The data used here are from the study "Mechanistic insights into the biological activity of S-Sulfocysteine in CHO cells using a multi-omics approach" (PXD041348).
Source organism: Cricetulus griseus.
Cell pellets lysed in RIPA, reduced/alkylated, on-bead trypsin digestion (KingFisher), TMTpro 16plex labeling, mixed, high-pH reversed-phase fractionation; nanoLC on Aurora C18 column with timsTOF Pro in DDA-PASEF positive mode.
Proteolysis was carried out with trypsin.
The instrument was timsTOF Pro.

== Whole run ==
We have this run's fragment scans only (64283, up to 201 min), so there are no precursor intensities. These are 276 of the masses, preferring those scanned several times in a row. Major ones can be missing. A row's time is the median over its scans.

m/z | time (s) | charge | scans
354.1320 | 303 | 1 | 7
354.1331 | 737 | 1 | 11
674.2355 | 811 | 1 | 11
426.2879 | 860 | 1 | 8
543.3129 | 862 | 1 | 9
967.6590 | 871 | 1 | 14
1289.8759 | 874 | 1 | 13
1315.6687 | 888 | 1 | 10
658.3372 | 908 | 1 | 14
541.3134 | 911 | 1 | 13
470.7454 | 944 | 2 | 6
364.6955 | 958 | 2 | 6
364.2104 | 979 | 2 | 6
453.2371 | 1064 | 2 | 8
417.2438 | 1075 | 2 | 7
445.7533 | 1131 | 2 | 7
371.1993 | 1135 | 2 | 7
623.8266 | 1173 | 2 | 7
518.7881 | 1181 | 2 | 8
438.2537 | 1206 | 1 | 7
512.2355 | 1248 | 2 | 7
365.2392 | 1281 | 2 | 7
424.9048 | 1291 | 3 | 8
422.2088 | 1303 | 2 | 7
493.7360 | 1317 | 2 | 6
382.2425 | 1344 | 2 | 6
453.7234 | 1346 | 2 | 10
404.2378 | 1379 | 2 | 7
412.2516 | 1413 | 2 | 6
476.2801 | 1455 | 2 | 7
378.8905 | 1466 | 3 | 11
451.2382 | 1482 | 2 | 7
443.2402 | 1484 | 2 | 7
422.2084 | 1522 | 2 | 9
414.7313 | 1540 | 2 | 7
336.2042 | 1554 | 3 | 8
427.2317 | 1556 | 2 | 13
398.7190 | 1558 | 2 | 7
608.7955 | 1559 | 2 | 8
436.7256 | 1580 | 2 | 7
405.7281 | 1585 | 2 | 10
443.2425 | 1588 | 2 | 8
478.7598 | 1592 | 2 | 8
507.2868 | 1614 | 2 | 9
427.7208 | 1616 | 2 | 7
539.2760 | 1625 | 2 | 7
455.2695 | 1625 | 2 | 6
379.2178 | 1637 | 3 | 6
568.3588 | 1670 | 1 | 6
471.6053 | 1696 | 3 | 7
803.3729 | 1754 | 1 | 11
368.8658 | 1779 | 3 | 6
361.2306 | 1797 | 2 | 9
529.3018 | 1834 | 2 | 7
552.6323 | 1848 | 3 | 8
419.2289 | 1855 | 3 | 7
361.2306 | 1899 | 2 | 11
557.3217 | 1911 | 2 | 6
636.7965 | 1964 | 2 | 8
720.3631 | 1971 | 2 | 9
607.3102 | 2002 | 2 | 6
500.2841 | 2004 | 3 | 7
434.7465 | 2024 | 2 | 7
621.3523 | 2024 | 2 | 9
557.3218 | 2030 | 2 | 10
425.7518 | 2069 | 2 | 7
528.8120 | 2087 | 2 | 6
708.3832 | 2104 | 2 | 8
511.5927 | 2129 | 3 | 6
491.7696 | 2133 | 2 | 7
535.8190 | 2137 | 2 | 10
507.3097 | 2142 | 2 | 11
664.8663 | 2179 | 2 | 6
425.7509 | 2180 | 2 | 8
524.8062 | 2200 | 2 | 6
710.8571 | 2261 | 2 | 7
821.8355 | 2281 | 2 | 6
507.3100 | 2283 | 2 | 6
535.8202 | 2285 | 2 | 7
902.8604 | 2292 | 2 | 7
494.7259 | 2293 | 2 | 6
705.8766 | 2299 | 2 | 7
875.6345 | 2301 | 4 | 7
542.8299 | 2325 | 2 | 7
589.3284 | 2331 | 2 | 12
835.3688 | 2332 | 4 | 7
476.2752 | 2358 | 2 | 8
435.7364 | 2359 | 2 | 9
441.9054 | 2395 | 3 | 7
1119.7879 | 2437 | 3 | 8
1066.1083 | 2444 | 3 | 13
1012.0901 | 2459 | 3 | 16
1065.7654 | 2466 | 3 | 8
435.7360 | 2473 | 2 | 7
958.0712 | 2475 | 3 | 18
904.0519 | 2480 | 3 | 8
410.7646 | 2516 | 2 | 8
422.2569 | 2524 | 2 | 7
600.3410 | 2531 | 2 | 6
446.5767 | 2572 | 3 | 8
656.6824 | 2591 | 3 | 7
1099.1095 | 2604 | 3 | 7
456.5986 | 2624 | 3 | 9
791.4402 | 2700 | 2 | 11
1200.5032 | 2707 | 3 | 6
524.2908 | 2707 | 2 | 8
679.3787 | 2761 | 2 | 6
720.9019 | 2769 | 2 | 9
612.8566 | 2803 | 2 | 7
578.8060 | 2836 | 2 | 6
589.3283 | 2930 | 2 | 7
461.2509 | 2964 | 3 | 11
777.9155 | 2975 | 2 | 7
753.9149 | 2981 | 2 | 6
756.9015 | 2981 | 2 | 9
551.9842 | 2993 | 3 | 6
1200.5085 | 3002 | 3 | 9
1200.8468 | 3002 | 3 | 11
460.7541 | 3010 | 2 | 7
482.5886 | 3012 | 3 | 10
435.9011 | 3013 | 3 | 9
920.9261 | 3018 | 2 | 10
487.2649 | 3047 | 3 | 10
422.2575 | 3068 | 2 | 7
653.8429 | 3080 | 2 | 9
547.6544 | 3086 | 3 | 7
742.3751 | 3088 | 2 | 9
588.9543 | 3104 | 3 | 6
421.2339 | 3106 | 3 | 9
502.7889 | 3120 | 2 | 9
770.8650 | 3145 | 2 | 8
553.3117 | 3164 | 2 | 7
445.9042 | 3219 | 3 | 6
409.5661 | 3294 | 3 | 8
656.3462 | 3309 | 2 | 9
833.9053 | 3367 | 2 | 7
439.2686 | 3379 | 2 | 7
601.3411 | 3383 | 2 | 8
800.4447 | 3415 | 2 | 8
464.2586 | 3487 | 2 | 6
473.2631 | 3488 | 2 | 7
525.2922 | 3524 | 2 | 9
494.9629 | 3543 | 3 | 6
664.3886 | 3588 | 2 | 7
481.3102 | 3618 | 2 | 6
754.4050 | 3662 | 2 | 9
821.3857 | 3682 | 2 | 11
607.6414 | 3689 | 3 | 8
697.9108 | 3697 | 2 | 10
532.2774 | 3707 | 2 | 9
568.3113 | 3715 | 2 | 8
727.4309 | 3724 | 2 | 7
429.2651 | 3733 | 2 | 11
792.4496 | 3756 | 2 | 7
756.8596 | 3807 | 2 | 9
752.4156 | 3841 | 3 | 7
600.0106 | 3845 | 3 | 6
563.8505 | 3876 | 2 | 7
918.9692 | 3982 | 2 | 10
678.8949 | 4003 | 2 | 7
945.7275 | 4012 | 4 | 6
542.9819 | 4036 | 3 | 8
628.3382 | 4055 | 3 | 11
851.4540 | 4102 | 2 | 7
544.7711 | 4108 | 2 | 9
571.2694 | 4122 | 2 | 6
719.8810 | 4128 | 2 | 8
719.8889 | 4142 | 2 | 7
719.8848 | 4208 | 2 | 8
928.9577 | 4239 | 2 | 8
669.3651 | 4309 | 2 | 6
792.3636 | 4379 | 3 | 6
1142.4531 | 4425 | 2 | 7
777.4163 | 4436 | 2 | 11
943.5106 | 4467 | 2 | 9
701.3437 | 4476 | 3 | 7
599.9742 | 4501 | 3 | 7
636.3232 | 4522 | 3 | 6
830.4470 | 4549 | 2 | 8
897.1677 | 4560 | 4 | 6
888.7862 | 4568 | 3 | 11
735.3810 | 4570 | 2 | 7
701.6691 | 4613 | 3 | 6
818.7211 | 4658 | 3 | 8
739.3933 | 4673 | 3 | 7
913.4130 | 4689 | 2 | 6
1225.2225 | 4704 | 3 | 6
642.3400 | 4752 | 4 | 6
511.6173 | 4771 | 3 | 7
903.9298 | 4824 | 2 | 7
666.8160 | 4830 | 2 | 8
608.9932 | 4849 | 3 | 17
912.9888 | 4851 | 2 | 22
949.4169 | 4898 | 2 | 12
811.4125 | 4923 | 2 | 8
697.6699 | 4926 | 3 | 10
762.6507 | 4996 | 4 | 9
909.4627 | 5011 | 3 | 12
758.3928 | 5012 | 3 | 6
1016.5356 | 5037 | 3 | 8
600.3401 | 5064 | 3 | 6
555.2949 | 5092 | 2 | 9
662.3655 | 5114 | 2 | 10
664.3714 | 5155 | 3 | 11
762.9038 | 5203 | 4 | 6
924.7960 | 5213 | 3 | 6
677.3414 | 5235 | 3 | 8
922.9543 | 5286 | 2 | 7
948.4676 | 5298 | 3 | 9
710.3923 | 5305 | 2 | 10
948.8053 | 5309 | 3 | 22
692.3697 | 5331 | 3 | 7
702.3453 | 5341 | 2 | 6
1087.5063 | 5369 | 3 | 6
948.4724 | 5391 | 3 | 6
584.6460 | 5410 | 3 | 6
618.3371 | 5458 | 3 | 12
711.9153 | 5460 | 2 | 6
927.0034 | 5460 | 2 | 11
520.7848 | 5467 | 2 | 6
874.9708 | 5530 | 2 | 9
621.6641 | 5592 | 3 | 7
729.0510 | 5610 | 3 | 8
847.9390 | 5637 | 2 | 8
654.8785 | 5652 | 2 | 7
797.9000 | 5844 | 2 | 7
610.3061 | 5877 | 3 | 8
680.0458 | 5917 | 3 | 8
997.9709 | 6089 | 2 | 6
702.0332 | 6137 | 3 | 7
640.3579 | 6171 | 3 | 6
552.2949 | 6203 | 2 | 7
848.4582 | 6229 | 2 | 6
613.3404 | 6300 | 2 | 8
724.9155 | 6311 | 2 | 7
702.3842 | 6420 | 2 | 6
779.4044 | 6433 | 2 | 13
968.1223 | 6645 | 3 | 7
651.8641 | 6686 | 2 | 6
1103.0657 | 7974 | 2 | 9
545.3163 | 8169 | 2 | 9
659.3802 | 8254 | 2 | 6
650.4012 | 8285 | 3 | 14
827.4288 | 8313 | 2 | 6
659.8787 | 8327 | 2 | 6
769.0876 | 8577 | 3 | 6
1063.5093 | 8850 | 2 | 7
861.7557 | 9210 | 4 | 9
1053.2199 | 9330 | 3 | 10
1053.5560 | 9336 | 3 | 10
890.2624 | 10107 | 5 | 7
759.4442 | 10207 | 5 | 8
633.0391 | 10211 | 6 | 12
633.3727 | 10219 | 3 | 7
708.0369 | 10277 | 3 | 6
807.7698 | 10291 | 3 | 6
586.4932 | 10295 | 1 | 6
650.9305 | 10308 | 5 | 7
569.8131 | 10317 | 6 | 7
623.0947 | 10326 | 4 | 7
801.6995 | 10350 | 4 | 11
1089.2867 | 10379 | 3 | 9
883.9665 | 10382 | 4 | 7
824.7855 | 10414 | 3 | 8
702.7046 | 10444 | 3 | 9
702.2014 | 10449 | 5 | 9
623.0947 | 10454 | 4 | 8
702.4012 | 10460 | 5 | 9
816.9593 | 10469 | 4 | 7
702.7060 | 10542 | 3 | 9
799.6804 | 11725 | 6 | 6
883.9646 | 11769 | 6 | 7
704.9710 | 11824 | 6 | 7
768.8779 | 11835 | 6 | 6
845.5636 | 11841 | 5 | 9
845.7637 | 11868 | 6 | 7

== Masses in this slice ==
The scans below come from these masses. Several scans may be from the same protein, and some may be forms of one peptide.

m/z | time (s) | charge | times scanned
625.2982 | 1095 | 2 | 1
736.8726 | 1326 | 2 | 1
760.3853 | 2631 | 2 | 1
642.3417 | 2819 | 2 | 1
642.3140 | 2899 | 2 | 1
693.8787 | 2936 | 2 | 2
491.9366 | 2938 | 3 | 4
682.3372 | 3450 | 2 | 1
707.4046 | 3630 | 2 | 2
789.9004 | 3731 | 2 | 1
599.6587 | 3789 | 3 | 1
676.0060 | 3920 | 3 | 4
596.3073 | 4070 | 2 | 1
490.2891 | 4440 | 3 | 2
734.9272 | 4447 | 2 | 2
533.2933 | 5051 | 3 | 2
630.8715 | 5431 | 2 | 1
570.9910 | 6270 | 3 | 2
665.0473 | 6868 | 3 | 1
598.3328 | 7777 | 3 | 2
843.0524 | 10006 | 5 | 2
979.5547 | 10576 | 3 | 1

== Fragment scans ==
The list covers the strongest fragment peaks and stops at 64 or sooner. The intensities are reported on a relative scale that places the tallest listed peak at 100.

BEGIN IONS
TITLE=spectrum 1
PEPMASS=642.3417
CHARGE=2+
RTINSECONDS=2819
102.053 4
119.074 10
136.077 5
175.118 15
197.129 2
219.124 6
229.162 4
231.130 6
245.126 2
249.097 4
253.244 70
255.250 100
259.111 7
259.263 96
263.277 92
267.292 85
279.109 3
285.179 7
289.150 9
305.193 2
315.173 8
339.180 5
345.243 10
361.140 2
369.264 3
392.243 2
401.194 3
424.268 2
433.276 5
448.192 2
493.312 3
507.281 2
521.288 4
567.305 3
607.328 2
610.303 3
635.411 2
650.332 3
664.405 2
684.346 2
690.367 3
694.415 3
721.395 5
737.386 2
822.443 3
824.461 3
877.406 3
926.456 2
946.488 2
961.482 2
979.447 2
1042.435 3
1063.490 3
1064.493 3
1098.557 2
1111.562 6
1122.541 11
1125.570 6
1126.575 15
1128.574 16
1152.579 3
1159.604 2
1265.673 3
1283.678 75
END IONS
Shortlist:
1. (+304.21)-SESLTAESR - 0.90
Protein: HECT-type E3 ubiquitin transferase (Herc1, A0A9J7FU62)
Ions assigned:
175.12  y1
392.24  b1
521.29  b2
721.40  b4
822.44  b5
245.13  y2-17
102.05  imm. E

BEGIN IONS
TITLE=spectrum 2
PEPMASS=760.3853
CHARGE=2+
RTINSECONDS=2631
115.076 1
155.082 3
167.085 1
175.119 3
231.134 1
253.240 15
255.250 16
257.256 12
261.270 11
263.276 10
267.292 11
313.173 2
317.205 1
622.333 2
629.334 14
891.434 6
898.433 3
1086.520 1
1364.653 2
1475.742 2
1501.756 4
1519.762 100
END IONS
Shortlist:
1. (+304.21)-ESTPGDGPSVNR - 0.90
Protein: Ubiquitin-associated protein 2 (Ubap2, A0A8C2MDT5)
Ions assigned:
175.12  y1
629.33  y6
898.43  y9
1086.52  y11
622.33  b3
891.43  b6
1519.76  parent

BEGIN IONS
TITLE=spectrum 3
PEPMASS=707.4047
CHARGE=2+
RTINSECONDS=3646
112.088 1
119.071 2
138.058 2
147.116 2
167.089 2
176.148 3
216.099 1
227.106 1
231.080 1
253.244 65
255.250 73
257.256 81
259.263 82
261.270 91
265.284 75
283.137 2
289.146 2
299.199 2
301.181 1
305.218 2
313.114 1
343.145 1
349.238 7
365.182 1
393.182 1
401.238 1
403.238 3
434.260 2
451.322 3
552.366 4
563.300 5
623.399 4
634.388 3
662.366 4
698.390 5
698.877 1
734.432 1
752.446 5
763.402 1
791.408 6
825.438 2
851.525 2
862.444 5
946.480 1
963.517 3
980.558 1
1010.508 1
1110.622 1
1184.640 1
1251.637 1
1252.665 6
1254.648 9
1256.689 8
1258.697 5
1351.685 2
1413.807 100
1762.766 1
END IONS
Shortlist:
1. (+304.21)-EEVEATK(+304.21) - 0.90
Protein: 39S ribosomal protein L37, mitochondrial (I79_001002, G3GTL7)
Ions assigned:
451.32  y1
552.37  y2
623.40  y3
752.45  y4
851.53  y5
980.56  y6
434.26  b1
563.30  b2
662.37  b3
791.41  b4
862.44  b5
734.43  y4-18
963.52  y6-17
698.39  parent-18^2
1413.81  parent

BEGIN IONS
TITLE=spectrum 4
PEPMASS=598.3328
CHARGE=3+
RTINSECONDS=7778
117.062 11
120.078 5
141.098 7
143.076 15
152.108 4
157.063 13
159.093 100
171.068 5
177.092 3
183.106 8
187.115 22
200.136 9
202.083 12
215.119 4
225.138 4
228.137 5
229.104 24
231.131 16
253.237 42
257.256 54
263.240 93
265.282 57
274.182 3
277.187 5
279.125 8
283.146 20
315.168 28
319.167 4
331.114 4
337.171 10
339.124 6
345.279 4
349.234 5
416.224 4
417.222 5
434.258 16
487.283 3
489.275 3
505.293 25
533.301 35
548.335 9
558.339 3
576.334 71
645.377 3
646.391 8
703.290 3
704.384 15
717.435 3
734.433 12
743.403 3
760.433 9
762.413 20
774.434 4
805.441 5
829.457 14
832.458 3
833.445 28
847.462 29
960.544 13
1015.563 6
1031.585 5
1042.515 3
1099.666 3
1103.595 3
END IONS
Shortlist:
1. (+304.21)-EAAWAISNLTISGR - 0.99
Protein: Importin subunit alpha-4 isoform X3 (Kpna3, A0A9J7J5Y7)
Ions assigned:
319.17  y3
533.30  y5
646.39  y6
760.43  y7
847.46  y8
960.54  y9
1031.59  y10
434.26  b1
505.29  b2
576.33  b3
762.41  b4
833.45  b5
743.40  y7-17
829.46  y8-18
487.28  b2-18
1015.56  b7-18
548.34  a3
202.08  int SN
315.17  int ISN
159.09  imm. W

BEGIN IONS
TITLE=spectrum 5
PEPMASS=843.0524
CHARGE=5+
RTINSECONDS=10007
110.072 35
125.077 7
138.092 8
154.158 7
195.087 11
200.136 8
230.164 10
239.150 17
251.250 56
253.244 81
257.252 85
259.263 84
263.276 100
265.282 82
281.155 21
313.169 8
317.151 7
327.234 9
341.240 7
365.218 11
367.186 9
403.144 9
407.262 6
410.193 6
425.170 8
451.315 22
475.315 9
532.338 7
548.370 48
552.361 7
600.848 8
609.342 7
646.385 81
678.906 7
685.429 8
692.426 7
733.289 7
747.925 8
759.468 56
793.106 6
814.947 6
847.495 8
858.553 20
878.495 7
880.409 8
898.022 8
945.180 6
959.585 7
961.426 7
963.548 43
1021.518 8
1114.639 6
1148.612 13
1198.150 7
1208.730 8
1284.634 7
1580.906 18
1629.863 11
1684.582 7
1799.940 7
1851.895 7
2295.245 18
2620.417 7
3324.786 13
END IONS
Shortlist:
1. (+304.21)-AVGNIVTGTDEQTQVVLNC(+57.02)DVLSHFPNLLSHPK(+304.21) - 0.90
Protein: Importin subunit alpha-4 isoform X3 (Kpna3, A0A9J7J5Y7)
Ions assigned:
451.32  y1
548.37  y2
685.43  y3
678.91  y9^2
1580.91  y11
847.50  y12^2
2295.25  y17
475.32  b2
532.34  b3
646.39  b4
759.47  b5
858.55  b6
959.59  b7
1799.94  b15-18
403.14  int GTDE
110.07  imm. H

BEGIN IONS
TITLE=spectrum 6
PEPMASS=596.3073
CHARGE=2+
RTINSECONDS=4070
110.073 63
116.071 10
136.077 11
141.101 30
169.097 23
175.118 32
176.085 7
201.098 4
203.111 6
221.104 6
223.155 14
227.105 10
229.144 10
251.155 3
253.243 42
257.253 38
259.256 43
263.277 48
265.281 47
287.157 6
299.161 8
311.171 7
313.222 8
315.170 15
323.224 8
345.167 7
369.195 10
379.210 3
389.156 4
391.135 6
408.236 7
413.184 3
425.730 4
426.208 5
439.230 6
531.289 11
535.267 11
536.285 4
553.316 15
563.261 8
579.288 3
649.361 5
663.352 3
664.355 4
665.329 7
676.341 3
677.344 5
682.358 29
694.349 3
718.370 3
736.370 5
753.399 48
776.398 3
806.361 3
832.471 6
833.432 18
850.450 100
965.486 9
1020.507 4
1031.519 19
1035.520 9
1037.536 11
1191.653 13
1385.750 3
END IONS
Shortlist:
1. (+42.01)-ALDPAEQHLR - 0.85
Protein: COX assembly mitochondrial protein (A0A8C2LP65)
Ions assigned:
175.12  y1
553.32  y4
682.36  y5
753.40  y6
850.45  y7
425.73  y7^2
965.49  y8
408.24  y3-17
536.29  y4-17
664.36  y5-18
665.33  y5-17
736.37  y6-17
833.43  y7-17
379.21  int QHL
676.34  int PAEQHL
110.07  imm. H

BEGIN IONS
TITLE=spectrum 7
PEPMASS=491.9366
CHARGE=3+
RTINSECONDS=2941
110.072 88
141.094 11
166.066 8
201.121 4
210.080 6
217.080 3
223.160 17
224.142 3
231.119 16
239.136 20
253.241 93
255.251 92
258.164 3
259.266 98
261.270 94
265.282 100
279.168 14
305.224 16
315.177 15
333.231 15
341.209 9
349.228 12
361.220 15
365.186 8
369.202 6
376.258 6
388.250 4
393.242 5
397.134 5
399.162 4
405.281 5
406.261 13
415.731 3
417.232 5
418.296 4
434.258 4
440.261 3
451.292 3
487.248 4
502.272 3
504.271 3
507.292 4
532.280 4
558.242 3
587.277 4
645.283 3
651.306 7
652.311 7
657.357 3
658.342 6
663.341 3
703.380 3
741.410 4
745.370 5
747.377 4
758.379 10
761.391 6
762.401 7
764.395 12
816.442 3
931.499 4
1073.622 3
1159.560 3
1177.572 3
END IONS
Shortlist:
1. (+304.21)-THDIAQSEIR - 0.40
Protein: HECT-type E3 ubiquitin transferase (Herc1, A0A9J7FU62), if the peptide is right
Ions assigned:
504.27  y4
703.38  y6
816.44  y7
931.50  y8
406.26  b1
658.34  b3
487.25  y4-17
110.07  imm. H

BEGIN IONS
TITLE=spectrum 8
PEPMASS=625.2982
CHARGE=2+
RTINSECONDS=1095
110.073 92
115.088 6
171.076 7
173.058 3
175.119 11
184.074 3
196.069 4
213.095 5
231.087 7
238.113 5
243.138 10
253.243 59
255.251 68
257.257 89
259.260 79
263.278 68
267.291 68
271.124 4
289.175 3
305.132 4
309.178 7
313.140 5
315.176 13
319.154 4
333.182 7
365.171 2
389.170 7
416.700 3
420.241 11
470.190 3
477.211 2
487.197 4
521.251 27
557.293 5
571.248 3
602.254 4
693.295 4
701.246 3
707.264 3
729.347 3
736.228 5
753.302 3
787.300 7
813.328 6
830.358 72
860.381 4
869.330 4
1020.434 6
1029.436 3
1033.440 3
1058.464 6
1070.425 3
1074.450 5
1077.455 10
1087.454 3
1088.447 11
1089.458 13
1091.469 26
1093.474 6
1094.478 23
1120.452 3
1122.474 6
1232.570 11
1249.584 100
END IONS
Shortlist:
1. (+304.21)-DHGDMTNR - 0.95
Protein: Pre-mRNA-processing-splicing factor 8 (Prpf8, A0A9J7GDA7)
Ions assigned:
175.12  y1
521.25  y4
693.30  y6
830.36  y7
420.24  b1
557.29  b2
729.35  b4
365.17  b4^2
860.38  b5
813.33  y7-17
1058.46  b7-17
1249.58  parent
110.07  imm. H

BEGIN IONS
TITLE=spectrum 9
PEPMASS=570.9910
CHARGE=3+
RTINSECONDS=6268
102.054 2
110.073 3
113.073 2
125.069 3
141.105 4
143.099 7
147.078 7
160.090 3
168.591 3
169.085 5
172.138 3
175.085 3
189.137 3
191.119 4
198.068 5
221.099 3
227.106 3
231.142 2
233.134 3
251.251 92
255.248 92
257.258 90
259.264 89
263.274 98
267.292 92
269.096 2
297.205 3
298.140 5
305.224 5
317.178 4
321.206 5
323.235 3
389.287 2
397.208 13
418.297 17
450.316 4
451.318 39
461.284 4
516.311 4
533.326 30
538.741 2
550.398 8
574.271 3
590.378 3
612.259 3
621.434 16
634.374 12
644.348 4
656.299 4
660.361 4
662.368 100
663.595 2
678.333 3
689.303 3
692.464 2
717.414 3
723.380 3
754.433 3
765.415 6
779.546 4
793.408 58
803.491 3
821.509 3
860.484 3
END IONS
Shortlist:
1. (+304.21)-IDEMPEAAVK(+304.21) - 0.99
Protein: Heparin binding growth factor (Hdgf, A0A8C2LZG3)
Ions assigned:
451.32  y1
550.40  y2
621.43  y3
692.46  y4
821.51  y5
418.30  b1
533.33  b2
662.37  b3
793.41  b4
803.49  y5-18
644.35  b3-18
634.37  a3
765.42  a4
298.14  int PEA
102.05  imm. E

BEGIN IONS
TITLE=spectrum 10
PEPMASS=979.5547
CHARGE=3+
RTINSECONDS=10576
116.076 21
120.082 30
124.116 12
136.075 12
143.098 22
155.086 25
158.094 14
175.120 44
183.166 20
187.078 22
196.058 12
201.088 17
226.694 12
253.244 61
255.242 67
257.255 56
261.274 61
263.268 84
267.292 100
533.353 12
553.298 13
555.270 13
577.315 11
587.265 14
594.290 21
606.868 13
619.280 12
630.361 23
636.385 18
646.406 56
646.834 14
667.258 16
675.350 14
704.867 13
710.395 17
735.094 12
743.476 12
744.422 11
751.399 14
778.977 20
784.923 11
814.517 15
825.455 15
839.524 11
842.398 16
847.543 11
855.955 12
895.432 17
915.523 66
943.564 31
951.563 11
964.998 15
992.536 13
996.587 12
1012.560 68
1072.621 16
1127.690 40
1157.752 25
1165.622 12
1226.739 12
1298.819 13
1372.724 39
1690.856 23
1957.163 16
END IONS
Shortlist:
1. (+304.21)-DLLPGDPIC(+57.02)SPVAAVLAEATIQLIR - 0.90
Protein: HECT-type E3 ubiquitin transferase (Herc1, A0A9J7FU62)
Ions assigned:
175.12  y1
814.52  y7
943.56  y8
1127.69  y10
1226.74  y11
646.41  b3
743.48  b4
915.52  b6
1012.56  b7
1372.72  b10
158.09  y1-17
996.59  y9-18

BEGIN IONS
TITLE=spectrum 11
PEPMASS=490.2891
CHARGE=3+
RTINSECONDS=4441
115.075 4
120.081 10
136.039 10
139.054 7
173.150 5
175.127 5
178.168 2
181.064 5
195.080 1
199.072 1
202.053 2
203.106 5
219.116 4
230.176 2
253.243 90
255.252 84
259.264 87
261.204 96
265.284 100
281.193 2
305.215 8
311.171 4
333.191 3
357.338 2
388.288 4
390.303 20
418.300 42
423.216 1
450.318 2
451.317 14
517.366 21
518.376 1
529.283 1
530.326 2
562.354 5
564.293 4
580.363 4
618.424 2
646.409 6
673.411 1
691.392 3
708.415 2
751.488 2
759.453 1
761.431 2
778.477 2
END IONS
Shortlist:
1. (+304.21)-LVEDQEK(+304.21) - 0.99
Protein: B-cell receptor-associated protein (Bcap29, G3I7S8)
Ions assigned:
451.32  y1
580.36  y2
708.42  y3
418.30  b1
517.37  b2
646.41  b3
761.43  b4
562.35  y2-18
691.39  y3-17
390.30  a1
618.42  a3
305.22  cleaved tag

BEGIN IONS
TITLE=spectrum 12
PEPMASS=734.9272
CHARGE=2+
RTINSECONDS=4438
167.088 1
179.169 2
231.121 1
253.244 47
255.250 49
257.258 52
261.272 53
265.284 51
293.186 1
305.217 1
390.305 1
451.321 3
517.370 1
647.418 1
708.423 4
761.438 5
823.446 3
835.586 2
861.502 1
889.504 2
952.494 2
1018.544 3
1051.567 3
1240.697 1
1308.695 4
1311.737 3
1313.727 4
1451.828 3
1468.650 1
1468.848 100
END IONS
Same neutral mass as scan 11, at another charge and at about the same time. Recurring here: scan 11's b2, b4, y1 and y3.
Shortlist:
1. (+304.21)-LVEDQEK(+304.21) - 0.90
Protein: B-cell receptor-associated protein (Bcap29, G3I7S8)
Ions assigned:
451.32  y1
708.42  y3
823.45  y4
952.49  y5
1051.57  y6
517.37  b2
761.44  b4
889.50  b5
1018.54  b6
390.31  a1
861.50  a5
1468.85  parent
305.22  cleaved tag

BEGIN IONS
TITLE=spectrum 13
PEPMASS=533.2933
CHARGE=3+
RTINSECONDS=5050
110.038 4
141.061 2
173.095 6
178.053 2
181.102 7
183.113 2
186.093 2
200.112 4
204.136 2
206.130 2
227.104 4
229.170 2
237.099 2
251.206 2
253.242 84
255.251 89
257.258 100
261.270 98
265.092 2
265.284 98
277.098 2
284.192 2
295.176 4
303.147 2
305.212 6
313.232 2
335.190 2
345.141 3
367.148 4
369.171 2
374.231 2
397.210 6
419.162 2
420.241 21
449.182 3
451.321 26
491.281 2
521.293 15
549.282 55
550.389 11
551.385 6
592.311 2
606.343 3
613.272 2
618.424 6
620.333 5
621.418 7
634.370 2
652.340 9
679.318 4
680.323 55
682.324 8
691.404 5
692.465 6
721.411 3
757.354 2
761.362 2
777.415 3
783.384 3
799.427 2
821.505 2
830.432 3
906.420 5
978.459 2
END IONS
Against scan 9, the neutral mass is about 113.09 Da lighter. Shared peaks include scan 9's y1, y2, y4 and y5. Moved by the same mass: that scan's b2 to 420.24 (b1 here), b3 to 549.28 (b2 here), b4 to 680.32 (b3 here).
Shortlist:
1. (+304.21)-DEMPEAAVK(+304.21) - 0.99
Protein: Heparin binding growth factor (Hdgf, A0A8C2LZG3)
Ions assigned:
451.32  y1
550.39  y2
621.42  y3
692.47  y4
821.51  y5
420.24  b1
549.28  b2
680.32  b3
906.42  b5
521.29  a2
305.21  cleaved tag

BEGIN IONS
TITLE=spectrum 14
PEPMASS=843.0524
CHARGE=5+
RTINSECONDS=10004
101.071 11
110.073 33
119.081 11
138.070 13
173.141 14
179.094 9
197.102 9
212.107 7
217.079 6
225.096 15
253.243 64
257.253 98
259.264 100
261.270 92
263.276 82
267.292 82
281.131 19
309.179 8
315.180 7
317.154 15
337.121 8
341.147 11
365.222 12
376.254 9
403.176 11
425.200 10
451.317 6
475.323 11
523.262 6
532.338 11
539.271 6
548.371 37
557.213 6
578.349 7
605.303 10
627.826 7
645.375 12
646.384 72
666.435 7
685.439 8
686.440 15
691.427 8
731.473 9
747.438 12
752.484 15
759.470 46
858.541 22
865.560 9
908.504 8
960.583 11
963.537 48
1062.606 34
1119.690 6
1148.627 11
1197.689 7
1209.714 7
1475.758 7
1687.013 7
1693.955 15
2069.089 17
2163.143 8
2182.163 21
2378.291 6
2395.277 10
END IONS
The same precursor as scan 5 and at about the same time. Shared peaks include that scan's b2, b3, b4, b5, b6, y1, y2 and y3.
Shortlist:
1. (+304.21)-AVGNIVTGTDEQTQVVLNC(+57.02)DVLSHFPNLLSHPK(+304.21) - 0.90
Protein: Importin subunit alpha-4 isoform X3 (Kpna3, A0A9J7J5Y7)
Ions assigned:
451.32  y1
548.37  y2
685.44  y3
1209.71  y8
747.44  y10^2
1693.96  y12
2182.16  y16
376.25  b1
475.32  b2
532.34  b3
646.38  b4
759.47  b5
858.54  b6
731.47  a5
101.07  imm. Q
110.07  imm. H

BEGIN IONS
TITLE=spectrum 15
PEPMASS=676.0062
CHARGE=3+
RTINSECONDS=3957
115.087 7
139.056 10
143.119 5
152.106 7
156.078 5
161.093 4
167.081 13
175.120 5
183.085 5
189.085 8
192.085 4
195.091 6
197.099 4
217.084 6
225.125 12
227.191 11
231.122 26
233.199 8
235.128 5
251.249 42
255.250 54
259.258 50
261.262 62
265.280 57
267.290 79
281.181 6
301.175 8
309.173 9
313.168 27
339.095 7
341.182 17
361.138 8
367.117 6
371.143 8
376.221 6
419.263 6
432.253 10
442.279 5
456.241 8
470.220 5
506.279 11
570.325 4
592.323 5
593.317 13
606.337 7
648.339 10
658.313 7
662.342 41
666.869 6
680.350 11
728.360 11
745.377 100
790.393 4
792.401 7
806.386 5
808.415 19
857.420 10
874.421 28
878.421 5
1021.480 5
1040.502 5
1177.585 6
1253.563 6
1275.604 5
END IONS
Shortlist:
1. (+304.21)-NSSSAGSGSLEPSEGLSR - 0.99
Protein: DDB1- and CUL4-associated factor 11 (Dcaf11, G3HDE7)
Ions assigned:
175.12  y1
432.25  y4
648.34  y6
745.38  y7
874.42  y8
1275.60  y13
419.26  b1
506.28  b2
593.32  b3
680.35  b4
808.42  b6
728.36  y7-17
662.34  b4-18
790.39  b6-18
878.42  b7-17
1021.48  b9-18

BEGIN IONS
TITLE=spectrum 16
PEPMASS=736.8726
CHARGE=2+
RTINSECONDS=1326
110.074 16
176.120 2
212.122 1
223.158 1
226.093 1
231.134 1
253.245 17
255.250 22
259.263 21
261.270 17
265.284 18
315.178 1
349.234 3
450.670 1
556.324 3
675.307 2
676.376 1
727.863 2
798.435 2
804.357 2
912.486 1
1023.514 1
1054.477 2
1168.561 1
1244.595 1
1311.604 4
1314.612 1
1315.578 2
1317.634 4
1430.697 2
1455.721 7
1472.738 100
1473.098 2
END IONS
Shortlist:
1. (+304.21)-NHIENQEER - 0.90
Protein: 39S ribosomal protein L37, mitochondrial (I79_001002, G3GTL7)
Ions assigned:
675.31  y5
804.36  y6
1054.48  y8
556.32  b2
798.44  b4
912.49  b5
1023.51  b6-17
727.86  parent-18^2
1472.74  parent
110.07  imm. H

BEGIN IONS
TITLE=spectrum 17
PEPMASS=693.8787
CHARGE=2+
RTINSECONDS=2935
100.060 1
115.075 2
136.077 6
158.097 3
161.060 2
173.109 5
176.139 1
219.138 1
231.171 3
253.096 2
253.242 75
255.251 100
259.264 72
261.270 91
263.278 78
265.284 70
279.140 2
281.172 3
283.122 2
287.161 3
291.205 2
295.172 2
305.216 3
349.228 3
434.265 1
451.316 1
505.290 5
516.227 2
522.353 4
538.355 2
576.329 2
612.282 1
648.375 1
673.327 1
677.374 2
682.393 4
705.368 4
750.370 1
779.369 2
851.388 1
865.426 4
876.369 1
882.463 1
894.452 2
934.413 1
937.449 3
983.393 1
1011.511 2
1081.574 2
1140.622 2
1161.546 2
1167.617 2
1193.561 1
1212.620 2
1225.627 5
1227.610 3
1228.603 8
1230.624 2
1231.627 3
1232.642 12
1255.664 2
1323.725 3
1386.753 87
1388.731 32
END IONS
Shortlist:
1. (+304.21)-AEAEC(+57.02)AK(+304.21) - 0.90
Protein: Rac GTPase-activating protein 1 (Racgap1, G3HX62)
Ions assigned:
451.32  y1
522.35  y2
682.39  y3
882.46  y5
1011.51  y6
505.29  b2
576.33  b3
705.37  b4
865.43  y5-17
677.37  a4
1386.75  parent

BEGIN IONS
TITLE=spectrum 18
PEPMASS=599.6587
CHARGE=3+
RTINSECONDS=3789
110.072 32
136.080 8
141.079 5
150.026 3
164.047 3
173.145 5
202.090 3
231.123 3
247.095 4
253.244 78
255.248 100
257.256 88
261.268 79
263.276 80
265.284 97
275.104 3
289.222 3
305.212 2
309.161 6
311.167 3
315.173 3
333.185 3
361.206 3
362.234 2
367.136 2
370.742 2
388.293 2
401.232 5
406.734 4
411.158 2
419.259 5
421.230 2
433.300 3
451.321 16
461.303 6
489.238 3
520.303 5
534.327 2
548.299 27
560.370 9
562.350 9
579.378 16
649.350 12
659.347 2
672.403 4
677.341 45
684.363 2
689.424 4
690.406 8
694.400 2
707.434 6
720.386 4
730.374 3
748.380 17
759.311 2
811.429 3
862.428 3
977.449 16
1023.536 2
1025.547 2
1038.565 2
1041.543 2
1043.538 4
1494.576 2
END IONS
Shortlist:
1. (+304.21)-GGEEANDLQQK(+304.21) - 0.99
Protein: Protein Wiz (Wiz, A0A9J7G5M5)
Ions assigned:
451.32  y1
579.38  y2
707.43  y3
362.23  b1
419.26  b2
548.30  b3
677.34  b4
748.38  b5
862.43  b6
977.45  b7
562.35  y2-17
689.42  y3-18
690.41  y3-17
730.37  b5-18
520.30  a3
649.35  a4
720.39  a5
305.21  cleaved tag

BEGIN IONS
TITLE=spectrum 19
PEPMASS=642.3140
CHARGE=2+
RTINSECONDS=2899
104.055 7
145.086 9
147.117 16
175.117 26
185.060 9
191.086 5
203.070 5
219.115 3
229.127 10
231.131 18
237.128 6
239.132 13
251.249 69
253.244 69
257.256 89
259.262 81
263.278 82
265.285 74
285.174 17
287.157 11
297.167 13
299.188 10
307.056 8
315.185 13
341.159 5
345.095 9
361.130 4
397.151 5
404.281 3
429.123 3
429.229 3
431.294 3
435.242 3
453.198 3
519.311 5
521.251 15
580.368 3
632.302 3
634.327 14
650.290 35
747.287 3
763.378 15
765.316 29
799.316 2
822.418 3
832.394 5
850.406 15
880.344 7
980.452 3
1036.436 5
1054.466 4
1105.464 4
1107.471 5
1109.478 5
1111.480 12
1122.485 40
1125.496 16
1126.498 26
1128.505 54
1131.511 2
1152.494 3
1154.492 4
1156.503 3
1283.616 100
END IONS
Shortlist:
1. (+304.21)-VDDESMQR - 0.99
Protein: Pre-mRNA-processing-splicing factor 8 (Prpf8, A0A9J7GDA7)
Ions assigned:
175.12  y1
521.25  y4
650.29  y5
765.32  y6
880.34  y7
404.28  b1
519.31  b2
634.33  b3
763.38  b4
850.41  b5
832.39  b5-18
822.42  a5
1283.62  parent
104.06  imm. M

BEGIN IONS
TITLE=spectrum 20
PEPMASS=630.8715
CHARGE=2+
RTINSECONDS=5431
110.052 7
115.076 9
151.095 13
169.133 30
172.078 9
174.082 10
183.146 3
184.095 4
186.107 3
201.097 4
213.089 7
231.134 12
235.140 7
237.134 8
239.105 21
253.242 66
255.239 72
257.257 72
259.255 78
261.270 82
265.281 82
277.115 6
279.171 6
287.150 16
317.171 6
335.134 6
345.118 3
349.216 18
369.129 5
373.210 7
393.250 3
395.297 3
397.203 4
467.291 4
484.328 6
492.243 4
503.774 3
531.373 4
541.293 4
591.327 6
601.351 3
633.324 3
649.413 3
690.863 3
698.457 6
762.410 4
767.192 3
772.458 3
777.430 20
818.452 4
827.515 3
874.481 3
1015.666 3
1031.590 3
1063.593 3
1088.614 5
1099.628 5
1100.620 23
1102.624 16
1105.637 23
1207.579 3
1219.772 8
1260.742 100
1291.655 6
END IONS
Shortlist: unknown

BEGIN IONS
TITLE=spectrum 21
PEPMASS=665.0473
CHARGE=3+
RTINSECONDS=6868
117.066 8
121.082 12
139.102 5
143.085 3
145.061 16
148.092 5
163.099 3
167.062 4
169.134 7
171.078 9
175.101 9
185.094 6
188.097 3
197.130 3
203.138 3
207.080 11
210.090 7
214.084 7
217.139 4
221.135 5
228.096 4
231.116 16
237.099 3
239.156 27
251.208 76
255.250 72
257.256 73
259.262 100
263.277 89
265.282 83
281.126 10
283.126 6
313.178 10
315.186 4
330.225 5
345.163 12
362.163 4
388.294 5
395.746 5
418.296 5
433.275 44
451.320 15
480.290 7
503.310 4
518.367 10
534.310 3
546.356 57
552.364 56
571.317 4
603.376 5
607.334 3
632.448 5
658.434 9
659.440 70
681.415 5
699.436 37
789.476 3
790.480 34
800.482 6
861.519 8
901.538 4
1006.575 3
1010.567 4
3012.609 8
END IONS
Shortlist:
1. (+304.21)-QILMASGSTTFTK(+304.21) - 0.99
Protein: Pre-mRNA-processing-splicing factor 8 (Prpf8, A0A9J7GDA7)
Ions assigned:
451.32  y1
552.36  y2
699.44  y3
800.48  y4
901.54  y5
433.28  b1
546.36  b2
659.44  b3
790.48  b4
861.52  b5
518.37  a2

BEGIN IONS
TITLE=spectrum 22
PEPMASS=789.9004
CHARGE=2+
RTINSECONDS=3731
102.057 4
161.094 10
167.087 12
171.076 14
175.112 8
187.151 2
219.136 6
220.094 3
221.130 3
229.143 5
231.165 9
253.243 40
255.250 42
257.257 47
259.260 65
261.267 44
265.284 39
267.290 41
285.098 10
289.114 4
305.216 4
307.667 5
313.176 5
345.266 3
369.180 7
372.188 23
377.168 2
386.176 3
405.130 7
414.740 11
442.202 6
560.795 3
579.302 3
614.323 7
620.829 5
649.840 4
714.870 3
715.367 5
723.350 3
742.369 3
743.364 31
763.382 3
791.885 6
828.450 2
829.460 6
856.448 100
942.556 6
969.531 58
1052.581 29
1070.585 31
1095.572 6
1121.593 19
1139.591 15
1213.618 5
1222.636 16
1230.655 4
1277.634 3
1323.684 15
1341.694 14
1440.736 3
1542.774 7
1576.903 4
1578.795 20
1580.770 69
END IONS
Shortlist:
1. (+304.21)-HGDEIITSTTSN - 0.99
Protein: Pre-mRNA-processing-splicing factor 8 (Prpf8, A0A9J7GDA7)
Ions assigned:
220.09  y2
723.35  y7
614.32  b3
743.36  b4
856.45  b5
969.53  b6
1070.59  b7
579.30  b8^2
1052.58  b7-18
1139.59  b8-18
620.83  b9-18^2
1341.69  b10-18
714.87  b11-18^2
715.37  a4
828.45  a5
1578.80  parent
377.17  int STTS
305.22  cleaved tag

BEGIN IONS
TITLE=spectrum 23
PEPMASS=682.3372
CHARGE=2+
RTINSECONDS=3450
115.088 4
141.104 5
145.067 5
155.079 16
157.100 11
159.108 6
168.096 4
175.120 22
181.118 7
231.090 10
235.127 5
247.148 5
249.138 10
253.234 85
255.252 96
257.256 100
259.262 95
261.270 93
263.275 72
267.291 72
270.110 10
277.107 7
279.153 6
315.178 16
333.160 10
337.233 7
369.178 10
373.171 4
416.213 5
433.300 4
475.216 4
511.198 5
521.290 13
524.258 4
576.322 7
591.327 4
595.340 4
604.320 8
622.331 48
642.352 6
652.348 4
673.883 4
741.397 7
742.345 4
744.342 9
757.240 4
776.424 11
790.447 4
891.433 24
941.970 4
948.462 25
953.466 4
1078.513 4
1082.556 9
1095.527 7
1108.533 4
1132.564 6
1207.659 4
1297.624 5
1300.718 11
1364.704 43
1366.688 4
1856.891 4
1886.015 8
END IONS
Compared with scan 2, the neutral mass is about 156.10 Da lighter. Shared peaks include that scan's b3 and b6. Moved by the same mass: that scan's y9 to 742.35 (y8 here).
Shortlist:
1. (+304.21)-ESTPGDGPSVN - 0.65
Protein: Ubiquitin-associated protein 2 (Ubap2, A0A8C2MDT5), if the peptide is right
Ions assigned:
416.21  y4
742.35  y8
521.29  b2
622.33  b3
776.42  b5
891.43  b6
948.46  b7
1132.56  b9
604.32  b3-18

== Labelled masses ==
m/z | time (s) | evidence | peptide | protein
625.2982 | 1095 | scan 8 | (+304.21)-DHGDMTNR | Prpf8
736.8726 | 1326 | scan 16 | (+304.21)-NHIENQEER | 39S ribosomal protein L37, mitochondrial (G3GTL7)
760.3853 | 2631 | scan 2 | (+304.21)-ESTPGDGPSVNR | Ubap2
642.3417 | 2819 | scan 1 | (+304.21)-SESLTAESR | Herc1
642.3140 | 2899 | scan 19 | (+304.21)-VDDESMQR | Prpf8
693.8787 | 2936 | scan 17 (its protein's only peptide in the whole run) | (+304.21)-AEAEC(+57.02)AK(+304.21) | Racgap1 (rests on one peptide)
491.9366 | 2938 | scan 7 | (+304.21)-THDIAQSEIR (only a guess) | Herc1, if the peptide is right
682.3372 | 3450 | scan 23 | (+304.21)-ESTPGDGPSVN (uncertain) | Ubap2, if the peptide is right
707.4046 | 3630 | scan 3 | (+304.21)-EEVEATK(+304.21) | 39S ribosomal protein L37, mitochondrial (G3GTL7)
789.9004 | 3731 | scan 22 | (+304.21)-HGDEIITSTTSN | Prpf8
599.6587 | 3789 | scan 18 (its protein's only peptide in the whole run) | (+304.21)-GGEEANDLQQK(+304.21) | Wiz (rests on one peptide)
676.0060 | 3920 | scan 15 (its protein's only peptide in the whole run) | (+304.21)-NSSSAGSGSLEPSEGLSR | Dcaf11 (rests on one peptide)
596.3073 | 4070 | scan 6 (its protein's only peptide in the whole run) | (+42.01)-ALDPAEQHLR | COX assembly mitochondrial protein (A0A8C2LP65) (rests on one peptide)
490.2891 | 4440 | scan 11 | (+304.21)-LVEDQEK(+304.21) | Bcap29
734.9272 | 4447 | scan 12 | (+304.21)-LVEDQEK(+304.21) | Bcap29
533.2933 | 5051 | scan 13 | (+304.21)-DEMPEAAVK(+304.21) | Hdgf
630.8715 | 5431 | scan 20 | not assigned | -
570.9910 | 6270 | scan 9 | (+304.21)-IDEMPEAAVK(+304.21) | Hdgf
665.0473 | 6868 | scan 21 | (+304.21)-QILMASGSTTFTK(+304.21) | Prpf8
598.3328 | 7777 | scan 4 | (+304.21)-EAAWAISNLTISGR | Kpna3
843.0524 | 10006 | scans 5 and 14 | (+304.21)-AVGNIVTGTDEQTQVVLNC(+57.02)DVLSHFPNLLSHPK(+304.21) | Kpna3
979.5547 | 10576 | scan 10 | (+304.21)-DLLPGDPIC(+57.02)SPVAAVLAEATIQLIR | Herc1

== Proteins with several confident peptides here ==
- Scans 1 and 10: 2 peptides of HECT-type E3 ubiquitin transferase (Herc1, A0A9J7FU62). These scans cover residues 1489-1497 and 2195-2219 of its 4876 residues. Scan 7 may belong here too.
- Scans 3 and 16: 2 peptides of 39S ribosomal protein L37, mitochondrial (I79_001002, G3GTL7). These scans cover residues 145-153 and 243-249 of its 441 residues.
- Scans 4, 5 and 14: 2 peptides of Importin subunit alpha-4 isoform X3 (Kpna3, A0A9J7J5Y7). These scans cover residues 389-421 and 469-482 of its 603 residues.
- Scans 8, 19, 21 and 22: 4 peptides of Pre-mRNA-processing-splicing factor 8 (Prpf8, A0A9J7GDA7). These scans cover residues 72-79, 1232-1239, 1246-1258 and 2050-2061 of its 2335 residues.
- Scans 9 and 13: 2 peptides of Heparin binding growth factor (Hdgf, A0A8C2LZG3). These scans cover residues 30-39 of its 237 residues.